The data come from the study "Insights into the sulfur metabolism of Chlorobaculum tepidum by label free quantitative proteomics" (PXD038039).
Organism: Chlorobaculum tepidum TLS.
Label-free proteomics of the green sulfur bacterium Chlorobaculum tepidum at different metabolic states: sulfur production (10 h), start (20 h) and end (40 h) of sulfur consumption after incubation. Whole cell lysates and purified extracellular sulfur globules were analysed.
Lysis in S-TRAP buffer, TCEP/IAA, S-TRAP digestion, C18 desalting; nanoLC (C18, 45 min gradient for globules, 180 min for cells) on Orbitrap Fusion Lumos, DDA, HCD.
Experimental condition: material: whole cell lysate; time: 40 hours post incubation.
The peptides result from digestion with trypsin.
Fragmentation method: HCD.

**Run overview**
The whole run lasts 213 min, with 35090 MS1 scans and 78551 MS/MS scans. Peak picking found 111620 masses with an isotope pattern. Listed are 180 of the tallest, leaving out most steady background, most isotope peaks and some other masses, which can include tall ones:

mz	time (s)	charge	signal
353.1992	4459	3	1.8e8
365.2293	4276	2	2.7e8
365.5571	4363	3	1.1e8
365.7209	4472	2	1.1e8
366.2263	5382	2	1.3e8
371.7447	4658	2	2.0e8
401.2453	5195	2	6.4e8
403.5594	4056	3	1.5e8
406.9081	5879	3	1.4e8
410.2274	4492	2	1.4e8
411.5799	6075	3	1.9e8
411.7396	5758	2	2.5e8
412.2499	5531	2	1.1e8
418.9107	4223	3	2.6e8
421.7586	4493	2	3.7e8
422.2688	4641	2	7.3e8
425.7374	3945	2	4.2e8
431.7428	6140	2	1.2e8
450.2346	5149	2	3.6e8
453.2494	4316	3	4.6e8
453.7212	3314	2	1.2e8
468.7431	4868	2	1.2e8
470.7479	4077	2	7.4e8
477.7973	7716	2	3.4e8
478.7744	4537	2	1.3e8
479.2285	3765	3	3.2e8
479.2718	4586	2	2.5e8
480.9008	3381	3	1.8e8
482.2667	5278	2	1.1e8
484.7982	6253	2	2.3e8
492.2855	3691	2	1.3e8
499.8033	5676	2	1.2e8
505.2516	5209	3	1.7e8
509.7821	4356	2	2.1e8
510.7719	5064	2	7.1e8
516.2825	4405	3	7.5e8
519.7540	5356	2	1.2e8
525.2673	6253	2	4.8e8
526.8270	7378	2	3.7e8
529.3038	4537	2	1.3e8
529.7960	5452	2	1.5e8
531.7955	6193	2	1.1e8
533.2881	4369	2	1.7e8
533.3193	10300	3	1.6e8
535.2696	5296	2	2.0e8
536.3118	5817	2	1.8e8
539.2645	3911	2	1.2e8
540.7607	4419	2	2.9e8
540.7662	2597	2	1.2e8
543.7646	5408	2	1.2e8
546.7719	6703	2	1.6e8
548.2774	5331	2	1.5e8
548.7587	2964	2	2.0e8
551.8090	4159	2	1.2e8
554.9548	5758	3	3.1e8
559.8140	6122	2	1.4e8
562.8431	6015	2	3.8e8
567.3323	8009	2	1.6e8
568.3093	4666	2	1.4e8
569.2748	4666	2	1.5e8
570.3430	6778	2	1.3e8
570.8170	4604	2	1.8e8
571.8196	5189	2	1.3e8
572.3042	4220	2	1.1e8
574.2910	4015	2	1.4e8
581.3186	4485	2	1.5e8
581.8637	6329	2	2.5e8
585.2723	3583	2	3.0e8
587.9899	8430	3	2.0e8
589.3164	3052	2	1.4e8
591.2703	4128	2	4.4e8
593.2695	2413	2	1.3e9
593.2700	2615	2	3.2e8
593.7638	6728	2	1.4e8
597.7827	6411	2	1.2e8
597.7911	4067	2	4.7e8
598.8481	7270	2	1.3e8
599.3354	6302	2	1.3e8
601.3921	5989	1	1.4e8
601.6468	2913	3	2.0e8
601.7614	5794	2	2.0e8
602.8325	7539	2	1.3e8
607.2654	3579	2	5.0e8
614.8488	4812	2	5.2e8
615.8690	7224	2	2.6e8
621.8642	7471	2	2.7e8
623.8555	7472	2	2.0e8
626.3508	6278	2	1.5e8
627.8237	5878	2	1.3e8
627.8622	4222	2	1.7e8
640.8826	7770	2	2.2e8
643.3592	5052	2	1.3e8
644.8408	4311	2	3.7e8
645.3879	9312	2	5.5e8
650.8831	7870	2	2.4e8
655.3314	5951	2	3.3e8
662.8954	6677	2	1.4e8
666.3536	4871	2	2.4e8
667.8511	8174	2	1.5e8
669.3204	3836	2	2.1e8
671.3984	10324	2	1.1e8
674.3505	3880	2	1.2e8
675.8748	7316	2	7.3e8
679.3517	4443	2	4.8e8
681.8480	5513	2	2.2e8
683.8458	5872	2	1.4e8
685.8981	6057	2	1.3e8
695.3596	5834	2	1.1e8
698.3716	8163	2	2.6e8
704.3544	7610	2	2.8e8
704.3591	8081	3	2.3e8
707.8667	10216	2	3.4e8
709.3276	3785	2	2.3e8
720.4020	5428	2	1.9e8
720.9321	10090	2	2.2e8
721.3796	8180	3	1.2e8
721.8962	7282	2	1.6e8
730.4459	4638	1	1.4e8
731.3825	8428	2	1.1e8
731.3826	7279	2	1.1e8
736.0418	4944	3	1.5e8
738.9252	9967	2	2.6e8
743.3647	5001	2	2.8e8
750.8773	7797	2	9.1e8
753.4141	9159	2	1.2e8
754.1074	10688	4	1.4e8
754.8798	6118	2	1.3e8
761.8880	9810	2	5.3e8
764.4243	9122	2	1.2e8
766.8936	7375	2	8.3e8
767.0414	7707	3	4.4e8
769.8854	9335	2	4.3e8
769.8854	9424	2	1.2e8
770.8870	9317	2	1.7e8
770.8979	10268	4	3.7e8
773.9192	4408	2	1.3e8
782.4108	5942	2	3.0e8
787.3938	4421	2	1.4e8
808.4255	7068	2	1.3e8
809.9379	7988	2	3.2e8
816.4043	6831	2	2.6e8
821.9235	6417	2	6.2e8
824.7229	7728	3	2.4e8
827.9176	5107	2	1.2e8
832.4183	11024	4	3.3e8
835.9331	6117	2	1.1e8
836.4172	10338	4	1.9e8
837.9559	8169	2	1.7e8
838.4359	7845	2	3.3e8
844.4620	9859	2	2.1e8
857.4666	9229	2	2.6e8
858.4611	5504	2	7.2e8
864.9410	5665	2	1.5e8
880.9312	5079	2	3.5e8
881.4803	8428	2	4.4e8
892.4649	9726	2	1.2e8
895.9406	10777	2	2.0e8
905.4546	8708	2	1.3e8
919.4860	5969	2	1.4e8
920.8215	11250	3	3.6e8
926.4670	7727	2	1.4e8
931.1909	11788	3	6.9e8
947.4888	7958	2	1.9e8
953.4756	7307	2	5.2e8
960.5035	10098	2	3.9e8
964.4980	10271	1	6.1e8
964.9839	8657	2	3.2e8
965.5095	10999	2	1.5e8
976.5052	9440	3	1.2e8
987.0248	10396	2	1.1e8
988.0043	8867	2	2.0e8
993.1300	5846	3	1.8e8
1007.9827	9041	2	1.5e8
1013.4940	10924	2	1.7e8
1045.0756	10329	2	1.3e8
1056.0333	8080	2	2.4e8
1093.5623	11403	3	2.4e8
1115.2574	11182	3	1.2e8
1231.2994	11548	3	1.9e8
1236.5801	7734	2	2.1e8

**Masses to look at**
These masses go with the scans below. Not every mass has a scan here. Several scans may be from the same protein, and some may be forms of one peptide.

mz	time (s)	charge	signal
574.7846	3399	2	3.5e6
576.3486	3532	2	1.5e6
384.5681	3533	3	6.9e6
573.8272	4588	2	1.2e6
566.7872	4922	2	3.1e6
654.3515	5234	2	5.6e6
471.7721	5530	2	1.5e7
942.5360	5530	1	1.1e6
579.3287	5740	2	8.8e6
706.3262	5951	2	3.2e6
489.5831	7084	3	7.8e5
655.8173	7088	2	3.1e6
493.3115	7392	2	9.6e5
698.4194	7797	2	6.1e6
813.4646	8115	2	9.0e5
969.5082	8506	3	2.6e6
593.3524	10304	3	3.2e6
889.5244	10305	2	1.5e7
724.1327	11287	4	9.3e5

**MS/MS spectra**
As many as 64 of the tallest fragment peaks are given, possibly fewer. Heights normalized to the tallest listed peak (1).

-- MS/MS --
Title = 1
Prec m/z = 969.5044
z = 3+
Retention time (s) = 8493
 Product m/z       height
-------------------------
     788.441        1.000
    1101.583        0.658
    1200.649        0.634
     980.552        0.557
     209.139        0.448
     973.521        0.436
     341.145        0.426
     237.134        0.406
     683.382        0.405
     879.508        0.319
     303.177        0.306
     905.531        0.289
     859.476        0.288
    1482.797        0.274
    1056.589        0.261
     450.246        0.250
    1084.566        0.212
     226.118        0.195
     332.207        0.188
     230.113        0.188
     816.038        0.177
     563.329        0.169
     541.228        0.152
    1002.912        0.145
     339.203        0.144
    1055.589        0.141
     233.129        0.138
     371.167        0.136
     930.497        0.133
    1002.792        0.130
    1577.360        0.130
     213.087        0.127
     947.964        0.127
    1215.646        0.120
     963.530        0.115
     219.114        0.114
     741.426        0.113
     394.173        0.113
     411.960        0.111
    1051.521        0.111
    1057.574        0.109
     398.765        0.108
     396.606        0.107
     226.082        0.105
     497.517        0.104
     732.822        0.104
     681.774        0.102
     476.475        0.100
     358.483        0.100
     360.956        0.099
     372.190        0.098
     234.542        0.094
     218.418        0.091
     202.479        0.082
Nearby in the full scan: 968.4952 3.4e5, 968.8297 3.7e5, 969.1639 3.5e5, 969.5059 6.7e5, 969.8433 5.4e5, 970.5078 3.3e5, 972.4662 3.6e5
Best hit: KLAGNQAPVTPDQAESVVQNAPQLFAGR
Reliability: fairly high
Alternatives: -
From: Lipoprotein, putative (CT0711, Q8KEH8)
Peaks accounted for: 213.087 is PD internal; 219.114 is FA internal; 226.118 is PQ internal; 303.177 is y3; 339.203 is PQL internal; 341.145 is PDQ internal; 371.167 is AGNQ internal; 450.246 is y4; 541.228 is PDQAE internal; 563.329 is y5; 683.382 is b7; 788.441 is y7; 859.476 is y8; 879.508 is b9; 963.530 is b10-NH3; 973.521 is y9; 980.552 is b10; 1051.521 is b21-NH3++; 1101.583 is y10; 1200.649 is y11

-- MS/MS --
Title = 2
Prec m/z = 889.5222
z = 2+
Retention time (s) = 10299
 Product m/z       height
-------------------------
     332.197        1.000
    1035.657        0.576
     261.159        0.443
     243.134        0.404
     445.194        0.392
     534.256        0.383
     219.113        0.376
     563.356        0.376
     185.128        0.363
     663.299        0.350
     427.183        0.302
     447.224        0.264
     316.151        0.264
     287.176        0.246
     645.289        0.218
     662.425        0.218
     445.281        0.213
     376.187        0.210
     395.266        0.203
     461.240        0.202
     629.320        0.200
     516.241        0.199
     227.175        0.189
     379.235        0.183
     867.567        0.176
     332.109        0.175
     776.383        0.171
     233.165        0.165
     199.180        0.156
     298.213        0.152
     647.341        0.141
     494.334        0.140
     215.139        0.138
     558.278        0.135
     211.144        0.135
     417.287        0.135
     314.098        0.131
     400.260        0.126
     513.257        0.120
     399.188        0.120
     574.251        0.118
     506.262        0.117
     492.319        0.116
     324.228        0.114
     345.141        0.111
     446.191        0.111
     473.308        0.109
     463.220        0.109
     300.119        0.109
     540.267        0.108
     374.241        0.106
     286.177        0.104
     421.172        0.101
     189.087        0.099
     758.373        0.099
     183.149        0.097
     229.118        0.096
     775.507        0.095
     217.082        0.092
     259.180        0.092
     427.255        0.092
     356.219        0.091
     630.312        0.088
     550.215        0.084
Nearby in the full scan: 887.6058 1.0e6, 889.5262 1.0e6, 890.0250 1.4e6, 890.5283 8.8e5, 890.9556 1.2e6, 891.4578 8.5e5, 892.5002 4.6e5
Best hit: ALTSEQLPAPILAVLNK
Reliability: high
Alternatives: -
From: Lipoprotein, putative (CT0711, Q8KEH8)
Peaks accounted for: 185.128 is b2; 261.159 is y2; 286.177 is b3; 374.241 is y3; 473.308 is y4; 630.312 is b6; 867.567 is y8; 1035.657 is y10

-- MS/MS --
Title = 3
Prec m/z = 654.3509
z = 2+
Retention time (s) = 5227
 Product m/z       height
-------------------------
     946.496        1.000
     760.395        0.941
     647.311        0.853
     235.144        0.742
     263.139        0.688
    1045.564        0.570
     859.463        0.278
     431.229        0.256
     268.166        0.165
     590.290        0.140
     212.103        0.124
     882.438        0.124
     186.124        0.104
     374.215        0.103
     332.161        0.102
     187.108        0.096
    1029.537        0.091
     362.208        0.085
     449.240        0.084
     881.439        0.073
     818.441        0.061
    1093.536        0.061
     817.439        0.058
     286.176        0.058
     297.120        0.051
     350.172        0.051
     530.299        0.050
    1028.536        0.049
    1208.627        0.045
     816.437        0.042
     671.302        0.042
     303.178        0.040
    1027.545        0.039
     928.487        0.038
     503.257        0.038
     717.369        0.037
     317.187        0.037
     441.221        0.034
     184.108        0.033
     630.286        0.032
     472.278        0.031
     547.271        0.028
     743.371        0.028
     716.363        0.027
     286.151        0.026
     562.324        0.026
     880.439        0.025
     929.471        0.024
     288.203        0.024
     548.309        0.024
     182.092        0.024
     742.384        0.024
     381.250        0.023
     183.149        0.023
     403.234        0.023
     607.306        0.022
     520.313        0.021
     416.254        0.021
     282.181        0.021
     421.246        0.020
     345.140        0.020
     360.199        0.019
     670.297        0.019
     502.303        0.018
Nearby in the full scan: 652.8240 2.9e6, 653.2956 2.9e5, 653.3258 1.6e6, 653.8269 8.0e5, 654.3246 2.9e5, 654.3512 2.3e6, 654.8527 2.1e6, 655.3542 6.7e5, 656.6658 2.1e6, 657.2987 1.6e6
Best hit: VYVSVIGSEAQR
Reliability: high
Alternatives: -
From: Ribosome-binding factor A (rbfA, Q8KFT0)
Peaks accounted for: 187.108 is VS internal; 235.144 is a2; 263.139 is b2; 268.166 is VSV-H2O internal; 286.151 is y2-NH3; 286.176 is VSV internal; 303.178 is y2; 332.161 is YVS-H2O internal; 345.140 is GSEA internal; 350.172 is YVS internal; 362.208 is b3; 374.215 is y3; 421.246 is a4; 431.229 is b4-H2O; 449.240 is b4; 503.257 is y4; 520.313 is a5; 530.299 is b5-H2O; 548.309 is b5; 590.290 is y5; 630.286 is y6-NH3; 647.311 is y6; 742.384 is y7-H2O; 743.371 is y7-NH3; 760.395 is y7; 859.463 is y8; 928.487 is y9-H2O; 929.471 is y9-NH3; 946.496 is y9; 1027.545 is y10-H2O; 1028.536 is y10-NH3; 1045.564 is y10; 1208.627 is y11

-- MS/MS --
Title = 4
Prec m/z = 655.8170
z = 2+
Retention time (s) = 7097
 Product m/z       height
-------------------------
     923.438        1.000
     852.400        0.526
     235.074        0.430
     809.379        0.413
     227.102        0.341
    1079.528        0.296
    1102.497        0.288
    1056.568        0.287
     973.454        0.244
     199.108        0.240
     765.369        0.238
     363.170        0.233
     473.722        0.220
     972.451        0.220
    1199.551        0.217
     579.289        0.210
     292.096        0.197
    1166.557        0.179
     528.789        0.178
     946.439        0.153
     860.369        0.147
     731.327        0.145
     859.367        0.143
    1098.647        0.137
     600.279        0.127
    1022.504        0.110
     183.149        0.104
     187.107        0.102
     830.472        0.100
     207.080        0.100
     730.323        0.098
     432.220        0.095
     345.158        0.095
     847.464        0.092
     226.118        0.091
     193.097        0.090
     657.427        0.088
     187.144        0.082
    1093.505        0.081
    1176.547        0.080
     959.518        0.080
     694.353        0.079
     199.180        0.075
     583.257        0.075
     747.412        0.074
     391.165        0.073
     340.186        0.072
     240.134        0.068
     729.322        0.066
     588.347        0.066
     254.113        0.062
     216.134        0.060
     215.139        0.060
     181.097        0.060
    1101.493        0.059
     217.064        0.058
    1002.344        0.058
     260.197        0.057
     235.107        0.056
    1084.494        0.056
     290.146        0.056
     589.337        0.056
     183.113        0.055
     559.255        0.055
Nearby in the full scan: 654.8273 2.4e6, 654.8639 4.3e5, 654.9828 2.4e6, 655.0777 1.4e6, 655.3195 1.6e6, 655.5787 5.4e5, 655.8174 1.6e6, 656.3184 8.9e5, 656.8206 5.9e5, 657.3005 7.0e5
Best hit: IPELEFYEDR
Reliability: fairly high
Alternatives: -
From: Ribosome-binding factor A (rbfA, Q8KFT0)
Peaks accounted for: 183.149 is a2; 290.146 is y2; 340.186 is b3; 729.322 is y5

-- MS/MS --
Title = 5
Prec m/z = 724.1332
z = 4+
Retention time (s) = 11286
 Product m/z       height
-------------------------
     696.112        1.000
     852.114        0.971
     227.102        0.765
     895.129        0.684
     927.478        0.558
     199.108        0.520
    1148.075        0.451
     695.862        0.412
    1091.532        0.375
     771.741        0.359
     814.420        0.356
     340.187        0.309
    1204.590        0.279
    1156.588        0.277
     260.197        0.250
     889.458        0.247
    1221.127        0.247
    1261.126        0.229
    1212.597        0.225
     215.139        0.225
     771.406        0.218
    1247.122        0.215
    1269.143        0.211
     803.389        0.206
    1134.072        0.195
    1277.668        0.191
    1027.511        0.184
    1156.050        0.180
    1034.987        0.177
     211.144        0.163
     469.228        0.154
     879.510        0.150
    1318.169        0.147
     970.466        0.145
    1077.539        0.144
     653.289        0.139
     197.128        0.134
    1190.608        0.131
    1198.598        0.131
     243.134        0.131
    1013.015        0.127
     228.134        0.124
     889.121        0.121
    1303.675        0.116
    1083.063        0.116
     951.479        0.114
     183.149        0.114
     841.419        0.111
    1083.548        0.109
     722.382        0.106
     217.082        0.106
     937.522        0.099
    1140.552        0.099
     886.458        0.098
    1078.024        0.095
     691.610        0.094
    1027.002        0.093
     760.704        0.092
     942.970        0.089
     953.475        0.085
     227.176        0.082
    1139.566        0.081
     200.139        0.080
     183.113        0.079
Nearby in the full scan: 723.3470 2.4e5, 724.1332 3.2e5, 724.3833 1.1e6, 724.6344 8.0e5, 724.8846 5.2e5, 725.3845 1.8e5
Best hit: IPELEFYEDRLFEQANRIEQLLK
Reliability: fairly high
Alternatives: -
From: Ribosome-binding factor A (rbfA, Q8KFT0)
Peaks accounted for: 183.149 is a2; 199.108 is PE-CO internal; 211.144 is b2; 215.139 is EL-CO internal; 227.102 is PE internal; 227.176 is LL internal; 243.134 is EL internal; 260.197 is y2; 340.187 is b3; 469.228 is PELE internal; 695.862 is y22++++; 696.112 is y22++++ iso1; 722.382 is y17+++; 771.406 is y18+++; 771.741 is y18+++ iso1; 814.420 is y19+++; 852.114 is y20+++; 879.510 is y14++; 895.129 is y21+++; 927.478 is y22+++; 1083.063 is y17++; 1221.127 is y19++; 1261.126 is b20++; 1277.668 is y20++

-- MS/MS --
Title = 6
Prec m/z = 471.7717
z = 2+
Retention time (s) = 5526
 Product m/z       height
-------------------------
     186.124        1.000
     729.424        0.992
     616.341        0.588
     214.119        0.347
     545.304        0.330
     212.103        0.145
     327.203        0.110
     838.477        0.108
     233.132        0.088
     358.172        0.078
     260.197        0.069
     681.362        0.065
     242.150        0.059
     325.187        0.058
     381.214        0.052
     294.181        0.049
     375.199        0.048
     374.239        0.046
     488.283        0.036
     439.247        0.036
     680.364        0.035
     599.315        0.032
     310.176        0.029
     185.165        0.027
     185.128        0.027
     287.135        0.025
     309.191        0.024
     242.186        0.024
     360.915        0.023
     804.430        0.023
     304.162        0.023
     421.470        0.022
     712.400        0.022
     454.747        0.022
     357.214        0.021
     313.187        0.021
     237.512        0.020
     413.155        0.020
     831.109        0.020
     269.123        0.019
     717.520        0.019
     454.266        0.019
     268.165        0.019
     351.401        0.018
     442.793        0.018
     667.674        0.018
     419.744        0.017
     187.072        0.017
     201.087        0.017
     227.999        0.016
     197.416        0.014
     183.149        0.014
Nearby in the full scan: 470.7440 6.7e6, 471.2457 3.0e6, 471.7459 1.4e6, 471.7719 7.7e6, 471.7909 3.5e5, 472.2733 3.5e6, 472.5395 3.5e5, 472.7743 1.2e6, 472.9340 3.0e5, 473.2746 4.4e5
Best hit: NVLAGLAER
Reliability: high
Alternatives: -
From: Lipoprotein, putative (CT0711, Q8KEH8)
Peaks accounted for: 185.128 is LA internal; 186.124 is a2; 201.087 is AE internal; 214.119 is b2; 242.150 is LAG internal; 287.135 is y2-NH3; 304.162 is y2; 309.191 is b3-H2O; 310.176 is b3-NH3; 313.187 is AGLA internal; 327.203 is b3; 358.172 is y3-NH3; 375.199 is y3; 381.214 is b4-NH3; 488.283 is y4; 545.304 is y5; 599.315 is y6-NH3; 616.341 is y6; 712.400 is y7-NH3; 729.424 is y7

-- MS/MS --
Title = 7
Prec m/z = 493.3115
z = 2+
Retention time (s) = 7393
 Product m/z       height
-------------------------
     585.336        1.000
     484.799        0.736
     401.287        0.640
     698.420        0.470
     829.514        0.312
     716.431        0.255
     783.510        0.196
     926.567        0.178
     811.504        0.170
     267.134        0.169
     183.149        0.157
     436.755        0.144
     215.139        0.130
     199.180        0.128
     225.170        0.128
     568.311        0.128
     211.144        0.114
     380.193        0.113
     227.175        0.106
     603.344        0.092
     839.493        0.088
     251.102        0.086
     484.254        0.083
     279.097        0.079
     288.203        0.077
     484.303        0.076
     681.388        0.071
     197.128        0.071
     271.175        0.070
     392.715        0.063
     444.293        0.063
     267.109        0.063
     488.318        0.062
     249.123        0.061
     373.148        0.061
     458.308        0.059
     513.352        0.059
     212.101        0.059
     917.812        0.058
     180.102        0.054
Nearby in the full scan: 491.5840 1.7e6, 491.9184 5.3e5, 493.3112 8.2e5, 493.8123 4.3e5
Best hit: RILSDLIR
Reliability: high
Alternatives: -
From: Lipoprotein, putative (CT0711, Q8KEH8)
Peaks accounted for: 199.180 is IL-CO internal; 227.175 is IL internal; 271.175 is y2-NH3; 288.203 is y2; 401.287 is y3; 484.303 is prec-H2O++; 484.799 is prec-NH3++; 568.311 is b5-NH3; 585.336 is b5; 603.344 is y5; 681.388 is b6-NH3; 698.420 is b6; 716.431 is y6; 783.510 is a7; 811.504 is b7; 829.514 is y7

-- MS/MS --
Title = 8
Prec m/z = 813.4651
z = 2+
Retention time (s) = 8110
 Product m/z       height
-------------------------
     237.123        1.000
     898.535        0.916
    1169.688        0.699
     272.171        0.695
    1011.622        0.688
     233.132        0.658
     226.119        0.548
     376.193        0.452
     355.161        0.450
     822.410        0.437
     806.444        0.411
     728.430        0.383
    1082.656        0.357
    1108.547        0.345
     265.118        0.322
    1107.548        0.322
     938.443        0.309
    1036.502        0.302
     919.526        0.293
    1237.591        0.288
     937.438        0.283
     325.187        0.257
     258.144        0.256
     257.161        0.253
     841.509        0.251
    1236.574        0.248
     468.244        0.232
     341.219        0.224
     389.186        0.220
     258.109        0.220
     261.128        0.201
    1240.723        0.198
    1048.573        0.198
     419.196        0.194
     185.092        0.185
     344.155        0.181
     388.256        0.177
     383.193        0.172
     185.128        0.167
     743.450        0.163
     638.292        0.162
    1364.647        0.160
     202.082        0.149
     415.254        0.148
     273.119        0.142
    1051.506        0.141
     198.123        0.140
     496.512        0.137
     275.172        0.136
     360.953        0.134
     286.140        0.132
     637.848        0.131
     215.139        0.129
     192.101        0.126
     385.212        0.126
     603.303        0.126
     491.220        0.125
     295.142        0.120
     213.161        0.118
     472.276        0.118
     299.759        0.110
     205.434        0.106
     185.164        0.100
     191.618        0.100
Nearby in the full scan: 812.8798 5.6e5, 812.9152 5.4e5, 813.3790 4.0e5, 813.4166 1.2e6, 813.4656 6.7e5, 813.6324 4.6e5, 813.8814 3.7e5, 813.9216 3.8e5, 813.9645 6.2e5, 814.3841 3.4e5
Best hit: IASNASALGITIIEPR
Reliability: high
Alternatives: -
From: 16S rRNA (cytosine(967)-C(5))-methyltransferase (sun, Q8KES9)
Peaks accounted for: 185.128 is b2; 272.171 is y2; 273.119 is ASN internal; 344.155 is ASNA internal; 728.430 is y6; 841.509 is y7; 898.535 is y8; 1011.622 is y9; 1082.656 is y10; 1169.688 is y11; 1240.723 is y12
Probable co-eluting peptide: M[Oxidation]LQEAVDALFDNSR [z=2] - 261.128 is b2; 376.193 is y3; 389.186 is b3; 491.220 is y4; 638.292 is y5; 822.410 is y7; 937.438 is y8; 1036.502 is y9; 1107.548 is y10; 1364.647 is y12

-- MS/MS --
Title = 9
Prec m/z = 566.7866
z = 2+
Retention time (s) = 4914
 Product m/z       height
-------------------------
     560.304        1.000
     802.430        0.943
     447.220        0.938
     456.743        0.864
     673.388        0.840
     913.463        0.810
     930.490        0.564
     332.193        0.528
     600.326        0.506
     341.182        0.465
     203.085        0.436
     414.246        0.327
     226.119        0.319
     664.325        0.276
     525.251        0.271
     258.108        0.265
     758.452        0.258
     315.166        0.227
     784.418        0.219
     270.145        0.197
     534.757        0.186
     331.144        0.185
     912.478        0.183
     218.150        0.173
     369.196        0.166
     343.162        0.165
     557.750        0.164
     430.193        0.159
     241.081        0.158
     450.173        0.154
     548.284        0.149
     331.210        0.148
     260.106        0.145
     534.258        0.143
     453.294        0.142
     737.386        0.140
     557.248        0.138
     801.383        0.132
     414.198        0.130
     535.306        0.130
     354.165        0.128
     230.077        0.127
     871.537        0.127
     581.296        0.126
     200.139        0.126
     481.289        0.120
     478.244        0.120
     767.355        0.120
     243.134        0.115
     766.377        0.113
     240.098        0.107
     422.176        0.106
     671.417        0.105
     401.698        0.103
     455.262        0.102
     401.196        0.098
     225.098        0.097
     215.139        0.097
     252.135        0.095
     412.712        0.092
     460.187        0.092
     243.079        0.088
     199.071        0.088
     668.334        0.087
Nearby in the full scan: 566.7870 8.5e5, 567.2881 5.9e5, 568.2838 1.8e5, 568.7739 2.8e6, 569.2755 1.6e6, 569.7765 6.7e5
Best hit: AMQELLDNAK
Reliability: high
Alternatives: -
From: Lipoprotein, putative (CT0711, Q8KEH8)
Peaks accounted for: 200.139 is y2-H2O; 203.085 is b2; 215.139 is EL-CO internal; 218.150 is y2; 230.077 is DN internal; 240.098 is QE-H2O internal; 243.134 is EL internal; 258.108 is QE internal; 260.106 is MQ internal; 315.166 is y3-NH3; 331.144 is b3; 332.193 is y3; 343.162 is LDN internal; 414.198 is LDNA internal; 430.193 is y4-NH3; 447.220 is y4; 456.743 is y8-H2O++; 460.187 is b4; 560.304 is y5; 673.388 is y6; 784.418 is y7-H2O; 801.383 is b7; 802.430 is y7; 912.478 is y8-H2O; 913.463 is y8-NH3; 930.490 is y8

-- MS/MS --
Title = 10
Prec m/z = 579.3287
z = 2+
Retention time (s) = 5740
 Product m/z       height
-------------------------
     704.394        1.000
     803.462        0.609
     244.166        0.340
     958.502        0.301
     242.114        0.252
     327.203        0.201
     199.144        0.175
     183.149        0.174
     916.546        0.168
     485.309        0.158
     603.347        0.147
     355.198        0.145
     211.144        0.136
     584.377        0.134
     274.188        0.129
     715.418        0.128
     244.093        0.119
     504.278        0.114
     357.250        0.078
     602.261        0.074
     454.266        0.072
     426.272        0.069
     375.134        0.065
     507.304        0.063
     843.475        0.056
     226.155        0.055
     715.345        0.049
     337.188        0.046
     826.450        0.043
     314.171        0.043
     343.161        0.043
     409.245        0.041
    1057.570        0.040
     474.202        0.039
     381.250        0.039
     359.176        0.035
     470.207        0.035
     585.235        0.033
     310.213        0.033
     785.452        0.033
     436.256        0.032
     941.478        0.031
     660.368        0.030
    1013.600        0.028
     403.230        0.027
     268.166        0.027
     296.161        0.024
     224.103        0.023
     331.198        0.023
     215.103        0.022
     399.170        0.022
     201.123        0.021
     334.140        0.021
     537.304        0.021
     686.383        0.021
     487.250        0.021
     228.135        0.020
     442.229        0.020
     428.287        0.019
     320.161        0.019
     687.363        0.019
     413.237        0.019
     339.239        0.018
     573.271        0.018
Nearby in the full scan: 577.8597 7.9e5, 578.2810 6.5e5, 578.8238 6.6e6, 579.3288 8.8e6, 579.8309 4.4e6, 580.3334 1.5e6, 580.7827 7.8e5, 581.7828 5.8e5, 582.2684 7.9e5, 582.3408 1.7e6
Best hit: SGPLVTVTEVR
Reliability: high
Alternatives: -
From: Ribosome-binding factor A (rbfA, Q8KFT0)
Peaks accounted for: 183.149 is PL-CO internal; 201.123 is VT internal; 211.144 is PL internal; 224.103 is b3-H2O; 242.114 is b3; 268.166 is GPL internal; 274.188 is y2; 310.213 is PLV internal; 327.203 is a4; 337.188 is b4-H2O; 355.198 is b4; 403.230 is y3; 426.272 is a5; 436.256 is b5-H2O; 454.266 is b5; 487.250 is y4-NH3; 504.278 is y4; 507.304 is y9++; 537.304 is b6-H2O; 603.347 is y5; 686.383 is y6-H2O; 687.363 is y6-NH3; 704.394 is y6; 785.452 is y7-H2O; 803.462 is y7; 916.546 is y8; 1013.600 is y9
Probable co-eluting peptide: VVDQMVGALPK [z=2] - 199.144 is b2; 244.166 is y2; 314.171 is b3; 357.250 is y3; 428.287 is y4; 442.229 is b4; 485.309 is y5; 573.271 is b5; 584.377 is y6; 715.418 is y7; 843.475 is y8; 958.502 is y9; 1057.570 is y10

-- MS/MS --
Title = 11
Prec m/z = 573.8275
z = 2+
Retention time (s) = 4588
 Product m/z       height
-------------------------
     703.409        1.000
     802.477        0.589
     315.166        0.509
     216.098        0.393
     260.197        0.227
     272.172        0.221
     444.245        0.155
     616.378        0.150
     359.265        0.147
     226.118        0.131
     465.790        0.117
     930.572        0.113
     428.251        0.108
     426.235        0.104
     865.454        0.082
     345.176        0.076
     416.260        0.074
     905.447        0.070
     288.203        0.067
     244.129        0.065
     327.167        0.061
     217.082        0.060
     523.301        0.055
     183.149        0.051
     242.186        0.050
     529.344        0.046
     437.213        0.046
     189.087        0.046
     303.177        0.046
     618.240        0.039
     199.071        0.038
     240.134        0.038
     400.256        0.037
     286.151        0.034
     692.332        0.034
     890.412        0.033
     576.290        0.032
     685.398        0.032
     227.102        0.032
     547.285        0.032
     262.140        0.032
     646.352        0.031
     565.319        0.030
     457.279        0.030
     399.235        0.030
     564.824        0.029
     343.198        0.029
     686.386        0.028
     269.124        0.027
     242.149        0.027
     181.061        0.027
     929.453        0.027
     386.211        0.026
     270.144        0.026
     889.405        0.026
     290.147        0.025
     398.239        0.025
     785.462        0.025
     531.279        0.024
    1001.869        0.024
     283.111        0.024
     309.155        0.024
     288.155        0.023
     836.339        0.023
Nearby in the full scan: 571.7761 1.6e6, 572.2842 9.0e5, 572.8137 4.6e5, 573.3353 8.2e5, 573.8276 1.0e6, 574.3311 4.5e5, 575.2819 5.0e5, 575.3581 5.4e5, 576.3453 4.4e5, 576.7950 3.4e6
Best hit: TDKVSSLLQR
Reliability: high
Alternatives: -
From: Ribosome-binding factor A (rbfA, Q8KFT0)
Peaks accounted for: 189.087 is a2; 199.071 is b2-H2O; 217.082 is b2; 242.149 is LQ internal; 244.129 is DK internal; 270.144 is SSL-H2O internal; 286.151 is y2-NH3; 288.155 is SSL internal; 303.177 is y2; 327.167 is b3-H2O; 343.198 is DKV internal; 345.176 is b3; 399.235 is y3-NH3; 416.260 is y3; 426.235 is b4-H2O; 444.245 is b4; 457.279 is y8-NH3++; 465.790 is y8++; 523.301 is y9++; 529.344 is y4; 531.279 is b5; 564.824 is prec-H2O++; 565.319 is prec-NH3++; 616.378 is y5; 685.398 is y6-H2O; 686.386 is y6-NH3; 703.409 is y6; 802.477 is y7; 930.572 is y8

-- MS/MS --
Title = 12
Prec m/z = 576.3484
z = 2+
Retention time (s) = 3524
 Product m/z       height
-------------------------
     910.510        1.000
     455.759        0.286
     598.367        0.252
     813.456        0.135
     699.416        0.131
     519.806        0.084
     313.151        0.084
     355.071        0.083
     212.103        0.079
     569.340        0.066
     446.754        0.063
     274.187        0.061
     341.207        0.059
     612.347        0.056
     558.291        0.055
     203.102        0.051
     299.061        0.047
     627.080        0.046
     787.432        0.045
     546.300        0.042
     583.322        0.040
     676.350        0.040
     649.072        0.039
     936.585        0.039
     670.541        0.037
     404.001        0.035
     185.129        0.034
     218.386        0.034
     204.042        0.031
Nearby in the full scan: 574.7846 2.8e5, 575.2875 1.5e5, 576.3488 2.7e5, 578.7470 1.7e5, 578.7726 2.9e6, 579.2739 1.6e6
Best hit: LKPNTPQVVR
Reliability: high
Alternatives: -
From: Lipoprotein, putative (CT0711, Q8KEH8)
Peaks accounted for: 212.103 is PN internal; 274.187 is y2; 313.151 is PNT internal; 341.207 is y6-H2O++; 446.754 is y8-H2O++; 455.759 is y8++; 519.806 is y9++; 598.367 is y5; 699.416 is y6; 813.456 is y7; 910.510 is y8

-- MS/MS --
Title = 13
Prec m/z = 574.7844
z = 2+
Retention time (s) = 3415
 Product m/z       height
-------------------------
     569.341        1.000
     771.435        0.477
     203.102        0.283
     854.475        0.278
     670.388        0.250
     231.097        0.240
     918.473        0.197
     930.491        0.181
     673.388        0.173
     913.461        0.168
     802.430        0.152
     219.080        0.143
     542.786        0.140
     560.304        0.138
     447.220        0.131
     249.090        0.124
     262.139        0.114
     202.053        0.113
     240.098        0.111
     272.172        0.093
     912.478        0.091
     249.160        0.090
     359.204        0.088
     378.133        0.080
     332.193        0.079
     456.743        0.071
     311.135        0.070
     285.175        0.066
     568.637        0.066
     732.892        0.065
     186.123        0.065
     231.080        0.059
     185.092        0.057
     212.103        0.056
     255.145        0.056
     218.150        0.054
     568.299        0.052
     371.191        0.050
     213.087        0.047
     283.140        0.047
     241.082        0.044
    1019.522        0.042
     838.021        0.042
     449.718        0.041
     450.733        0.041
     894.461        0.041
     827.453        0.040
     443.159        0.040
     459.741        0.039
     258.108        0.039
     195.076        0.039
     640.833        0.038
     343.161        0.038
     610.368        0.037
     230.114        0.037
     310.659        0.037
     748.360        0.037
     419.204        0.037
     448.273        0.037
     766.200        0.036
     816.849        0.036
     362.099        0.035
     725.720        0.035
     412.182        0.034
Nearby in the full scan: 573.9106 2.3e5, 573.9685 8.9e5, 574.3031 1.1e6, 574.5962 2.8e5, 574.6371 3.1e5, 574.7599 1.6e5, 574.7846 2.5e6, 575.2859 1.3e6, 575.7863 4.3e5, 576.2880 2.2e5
Compared with scan 9, the neutral mass is about 16.00 Da heavier. Recurring here: that scan's y2, y3, y4, y5, y6, y7 and y8. Moved by the same mass: that scan's b2 to 219.080.
Best hit: AM[Oxidation]QELLDNAK
Reliability: high
Alternatives: -
From: Lipoprotein, putative (CT0711, Q8KEH8)
Peaks accounted for: 218.150 is y2; 219.080 is b2; 283.140 is b3-CH4SO; 332.193 is y3; 343.161 is LDN internal; 371.191 is QEL internal; 412.182 is b4-CH4SO; 447.220 is y4; 456.743 is y8-H2O++; 542.786 is prec-CH4SO++; 560.304 is y5; 673.388 is y6; 802.430 is y7; 912.478 is y8-H2O; 913.461 is y8-NH3; 930.491 is y8
Probable co-eluting peptide: TEM[Oxidation]TTPLSPR [z=2] - 231.097 is b2; 272.172 is y2; 359.204 is y3; 378.133 is b3; 569.341 is y5; 670.388 is y6; 771.435 is y7; 918.473 is y8

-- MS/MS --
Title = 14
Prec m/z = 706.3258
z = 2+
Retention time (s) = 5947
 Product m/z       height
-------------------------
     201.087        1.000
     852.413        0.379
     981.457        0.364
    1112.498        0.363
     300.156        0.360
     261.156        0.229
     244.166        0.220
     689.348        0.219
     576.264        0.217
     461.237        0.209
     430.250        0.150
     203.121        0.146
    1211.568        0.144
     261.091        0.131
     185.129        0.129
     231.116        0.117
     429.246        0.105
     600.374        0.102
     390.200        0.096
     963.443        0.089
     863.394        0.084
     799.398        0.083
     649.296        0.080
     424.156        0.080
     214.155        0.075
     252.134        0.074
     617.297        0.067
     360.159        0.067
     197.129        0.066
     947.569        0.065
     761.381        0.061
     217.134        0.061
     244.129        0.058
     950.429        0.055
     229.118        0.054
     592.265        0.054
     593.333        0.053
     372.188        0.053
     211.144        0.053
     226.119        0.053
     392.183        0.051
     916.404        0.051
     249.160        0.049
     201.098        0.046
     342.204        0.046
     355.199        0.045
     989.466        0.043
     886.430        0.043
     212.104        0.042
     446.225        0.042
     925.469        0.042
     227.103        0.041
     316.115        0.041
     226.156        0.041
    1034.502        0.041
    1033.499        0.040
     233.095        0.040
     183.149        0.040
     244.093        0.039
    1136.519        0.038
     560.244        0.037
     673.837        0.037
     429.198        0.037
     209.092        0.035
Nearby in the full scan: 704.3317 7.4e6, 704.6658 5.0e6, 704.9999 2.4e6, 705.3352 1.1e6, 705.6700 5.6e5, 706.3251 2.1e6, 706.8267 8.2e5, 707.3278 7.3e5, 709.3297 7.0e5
Best hit: AEVMEYLDAENK
Reliability: high
Alternatives: -
From: Ribosome-binding factor A (rbfA, Q8KFT0)
Peaks accounted for: 201.087 is b2; 203.121 is VM-CO internal; 229.118 is EV internal; 231.116 is VM internal; 233.095 is ME-CO internal; 244.093 is EN internal; 244.129 is y2-NH3; 261.091 is ME internal; 261.156 is y2; 300.156 is b3; 316.115 is DAE internal; 360.159 is EVM internal; 372.188 is y3-H2O; 390.200 is y3; 392.183 is YLD internal; 424.156 is MEY internal; 429.198 is LDAE internal; 461.237 is y4; 560.244 is b5; 576.264 is y5; 689.348 is y6; 852.413 is y7; 963.443 is y8-H2O; 981.457 is y8; 1112.498 is y9; 1211.568 is y10

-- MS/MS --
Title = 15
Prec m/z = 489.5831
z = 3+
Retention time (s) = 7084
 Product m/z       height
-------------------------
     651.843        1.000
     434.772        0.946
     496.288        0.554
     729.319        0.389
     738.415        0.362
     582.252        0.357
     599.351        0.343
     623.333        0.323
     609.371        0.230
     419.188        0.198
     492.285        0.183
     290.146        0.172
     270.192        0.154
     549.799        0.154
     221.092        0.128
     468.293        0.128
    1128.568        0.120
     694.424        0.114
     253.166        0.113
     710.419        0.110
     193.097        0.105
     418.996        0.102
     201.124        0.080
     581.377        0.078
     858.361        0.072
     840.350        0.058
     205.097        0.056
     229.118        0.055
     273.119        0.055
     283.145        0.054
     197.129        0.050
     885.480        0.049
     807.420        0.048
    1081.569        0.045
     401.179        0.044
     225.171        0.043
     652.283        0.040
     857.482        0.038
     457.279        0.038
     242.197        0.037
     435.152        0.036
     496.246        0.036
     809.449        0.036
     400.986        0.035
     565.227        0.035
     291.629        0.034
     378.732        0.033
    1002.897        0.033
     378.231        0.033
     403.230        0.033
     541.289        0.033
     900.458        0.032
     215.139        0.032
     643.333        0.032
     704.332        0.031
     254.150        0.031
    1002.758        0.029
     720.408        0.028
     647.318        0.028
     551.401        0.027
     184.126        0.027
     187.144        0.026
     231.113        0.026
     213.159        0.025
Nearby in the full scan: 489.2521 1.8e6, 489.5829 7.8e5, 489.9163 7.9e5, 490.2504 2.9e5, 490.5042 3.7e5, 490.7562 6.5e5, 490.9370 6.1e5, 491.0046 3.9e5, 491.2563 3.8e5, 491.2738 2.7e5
Compared with scan 4, this peptide measures about 156.11 Da heavier. Shared peaks include that scan's y2 and y5. Shifted by that mass: that scan's b3 to 496.288 (b4 here).
Best hit: RIPELEFYEDR
Reliability: high
Alternatives: -
From: Ribosome-binding factor A (rbfA, Q8KFT0)
Peaks accounted for: 184.126 is b3++; 242.197 is a2; 253.166 is b2-NH3; 270.192 is b2; 273.119 is y2-NH3; 290.146 is y2; 291.629 is y4++; 401.179 is y3-H2O; 419.188 is y3; 468.293 is a4; 496.288 is b4; 565.227 is y4-NH3; 581.377 is a5; 582.252 is y4; 609.371 is b5; 710.419 is a6; 720.408 is b6-H2O; 729.319 is y5; 738.415 is b6; 840.350 is y6-H2O; 857.482 is a7; 858.361 is y6; 885.480 is b7

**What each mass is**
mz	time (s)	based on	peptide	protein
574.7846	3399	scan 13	AM[Oxidation]QELLDNAK	Lipoprotein, putative (Q8KEH8)
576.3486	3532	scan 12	LKPNTPQVVR	Lipoprotein, putative (Q8KEH8)
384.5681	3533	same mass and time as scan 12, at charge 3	LKPNTPQVVR	Lipoprotein, putative (Q8KEH8)
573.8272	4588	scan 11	TDKVSSLLQR	rbfA
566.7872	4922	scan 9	AMQELLDNAK	Lipoprotein, putative (Q8KEH8)
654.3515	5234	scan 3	VYVSVIGSEAQR	rbfA
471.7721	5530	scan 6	NVLAGLAER	Lipoprotein, putative (Q8KEH8)
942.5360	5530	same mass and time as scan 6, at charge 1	NVLAGLAER	Lipoprotein, putative (Q8KEH8)
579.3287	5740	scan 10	SGPLVTVTEVR	rbfA
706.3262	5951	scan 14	AEVMEYLDAENK	rbfA
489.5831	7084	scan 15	RIPELEFYEDR	rbfA
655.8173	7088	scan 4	IPELEFYEDR	rbfA
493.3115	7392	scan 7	RILSDLIR	Lipoprotein, putative (Q8KEH8)
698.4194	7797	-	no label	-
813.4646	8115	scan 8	IASNASALGITIIEPR	sun
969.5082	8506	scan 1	KLAGNQAPVTPDQAESVVQNAPQLFAGR	Lipoprotein, putative (Q8KEH8)
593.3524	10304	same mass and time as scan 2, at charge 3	ALTSEQLPAPILAVLNK	Lipoprotein, putative (Q8KEH8)
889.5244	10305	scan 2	ALTSEQLPAPILAVLNK	Lipoprotein, putative (Q8KEH8)
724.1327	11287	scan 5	IPELEFYEDRLFEQANRIEQLLK	rbfA

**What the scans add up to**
- Scans 1, 2, 6, 7, 9, 12 and 13: 6 peptides of Lipoprotein, putative (CT0711, Q8KEH8). These scans cover residues 68-75, 104-140, 191-217 and 261-270 of its 450 residues.
- Scans 3, 4, 5, 10, 11, 14 and 15: 7 peptides of Ribosome-binding factor A (rbfA, Q8KFT0). These scans cover residues 5-14, 27-37, 47-70 and 86-109 of its 120 residues.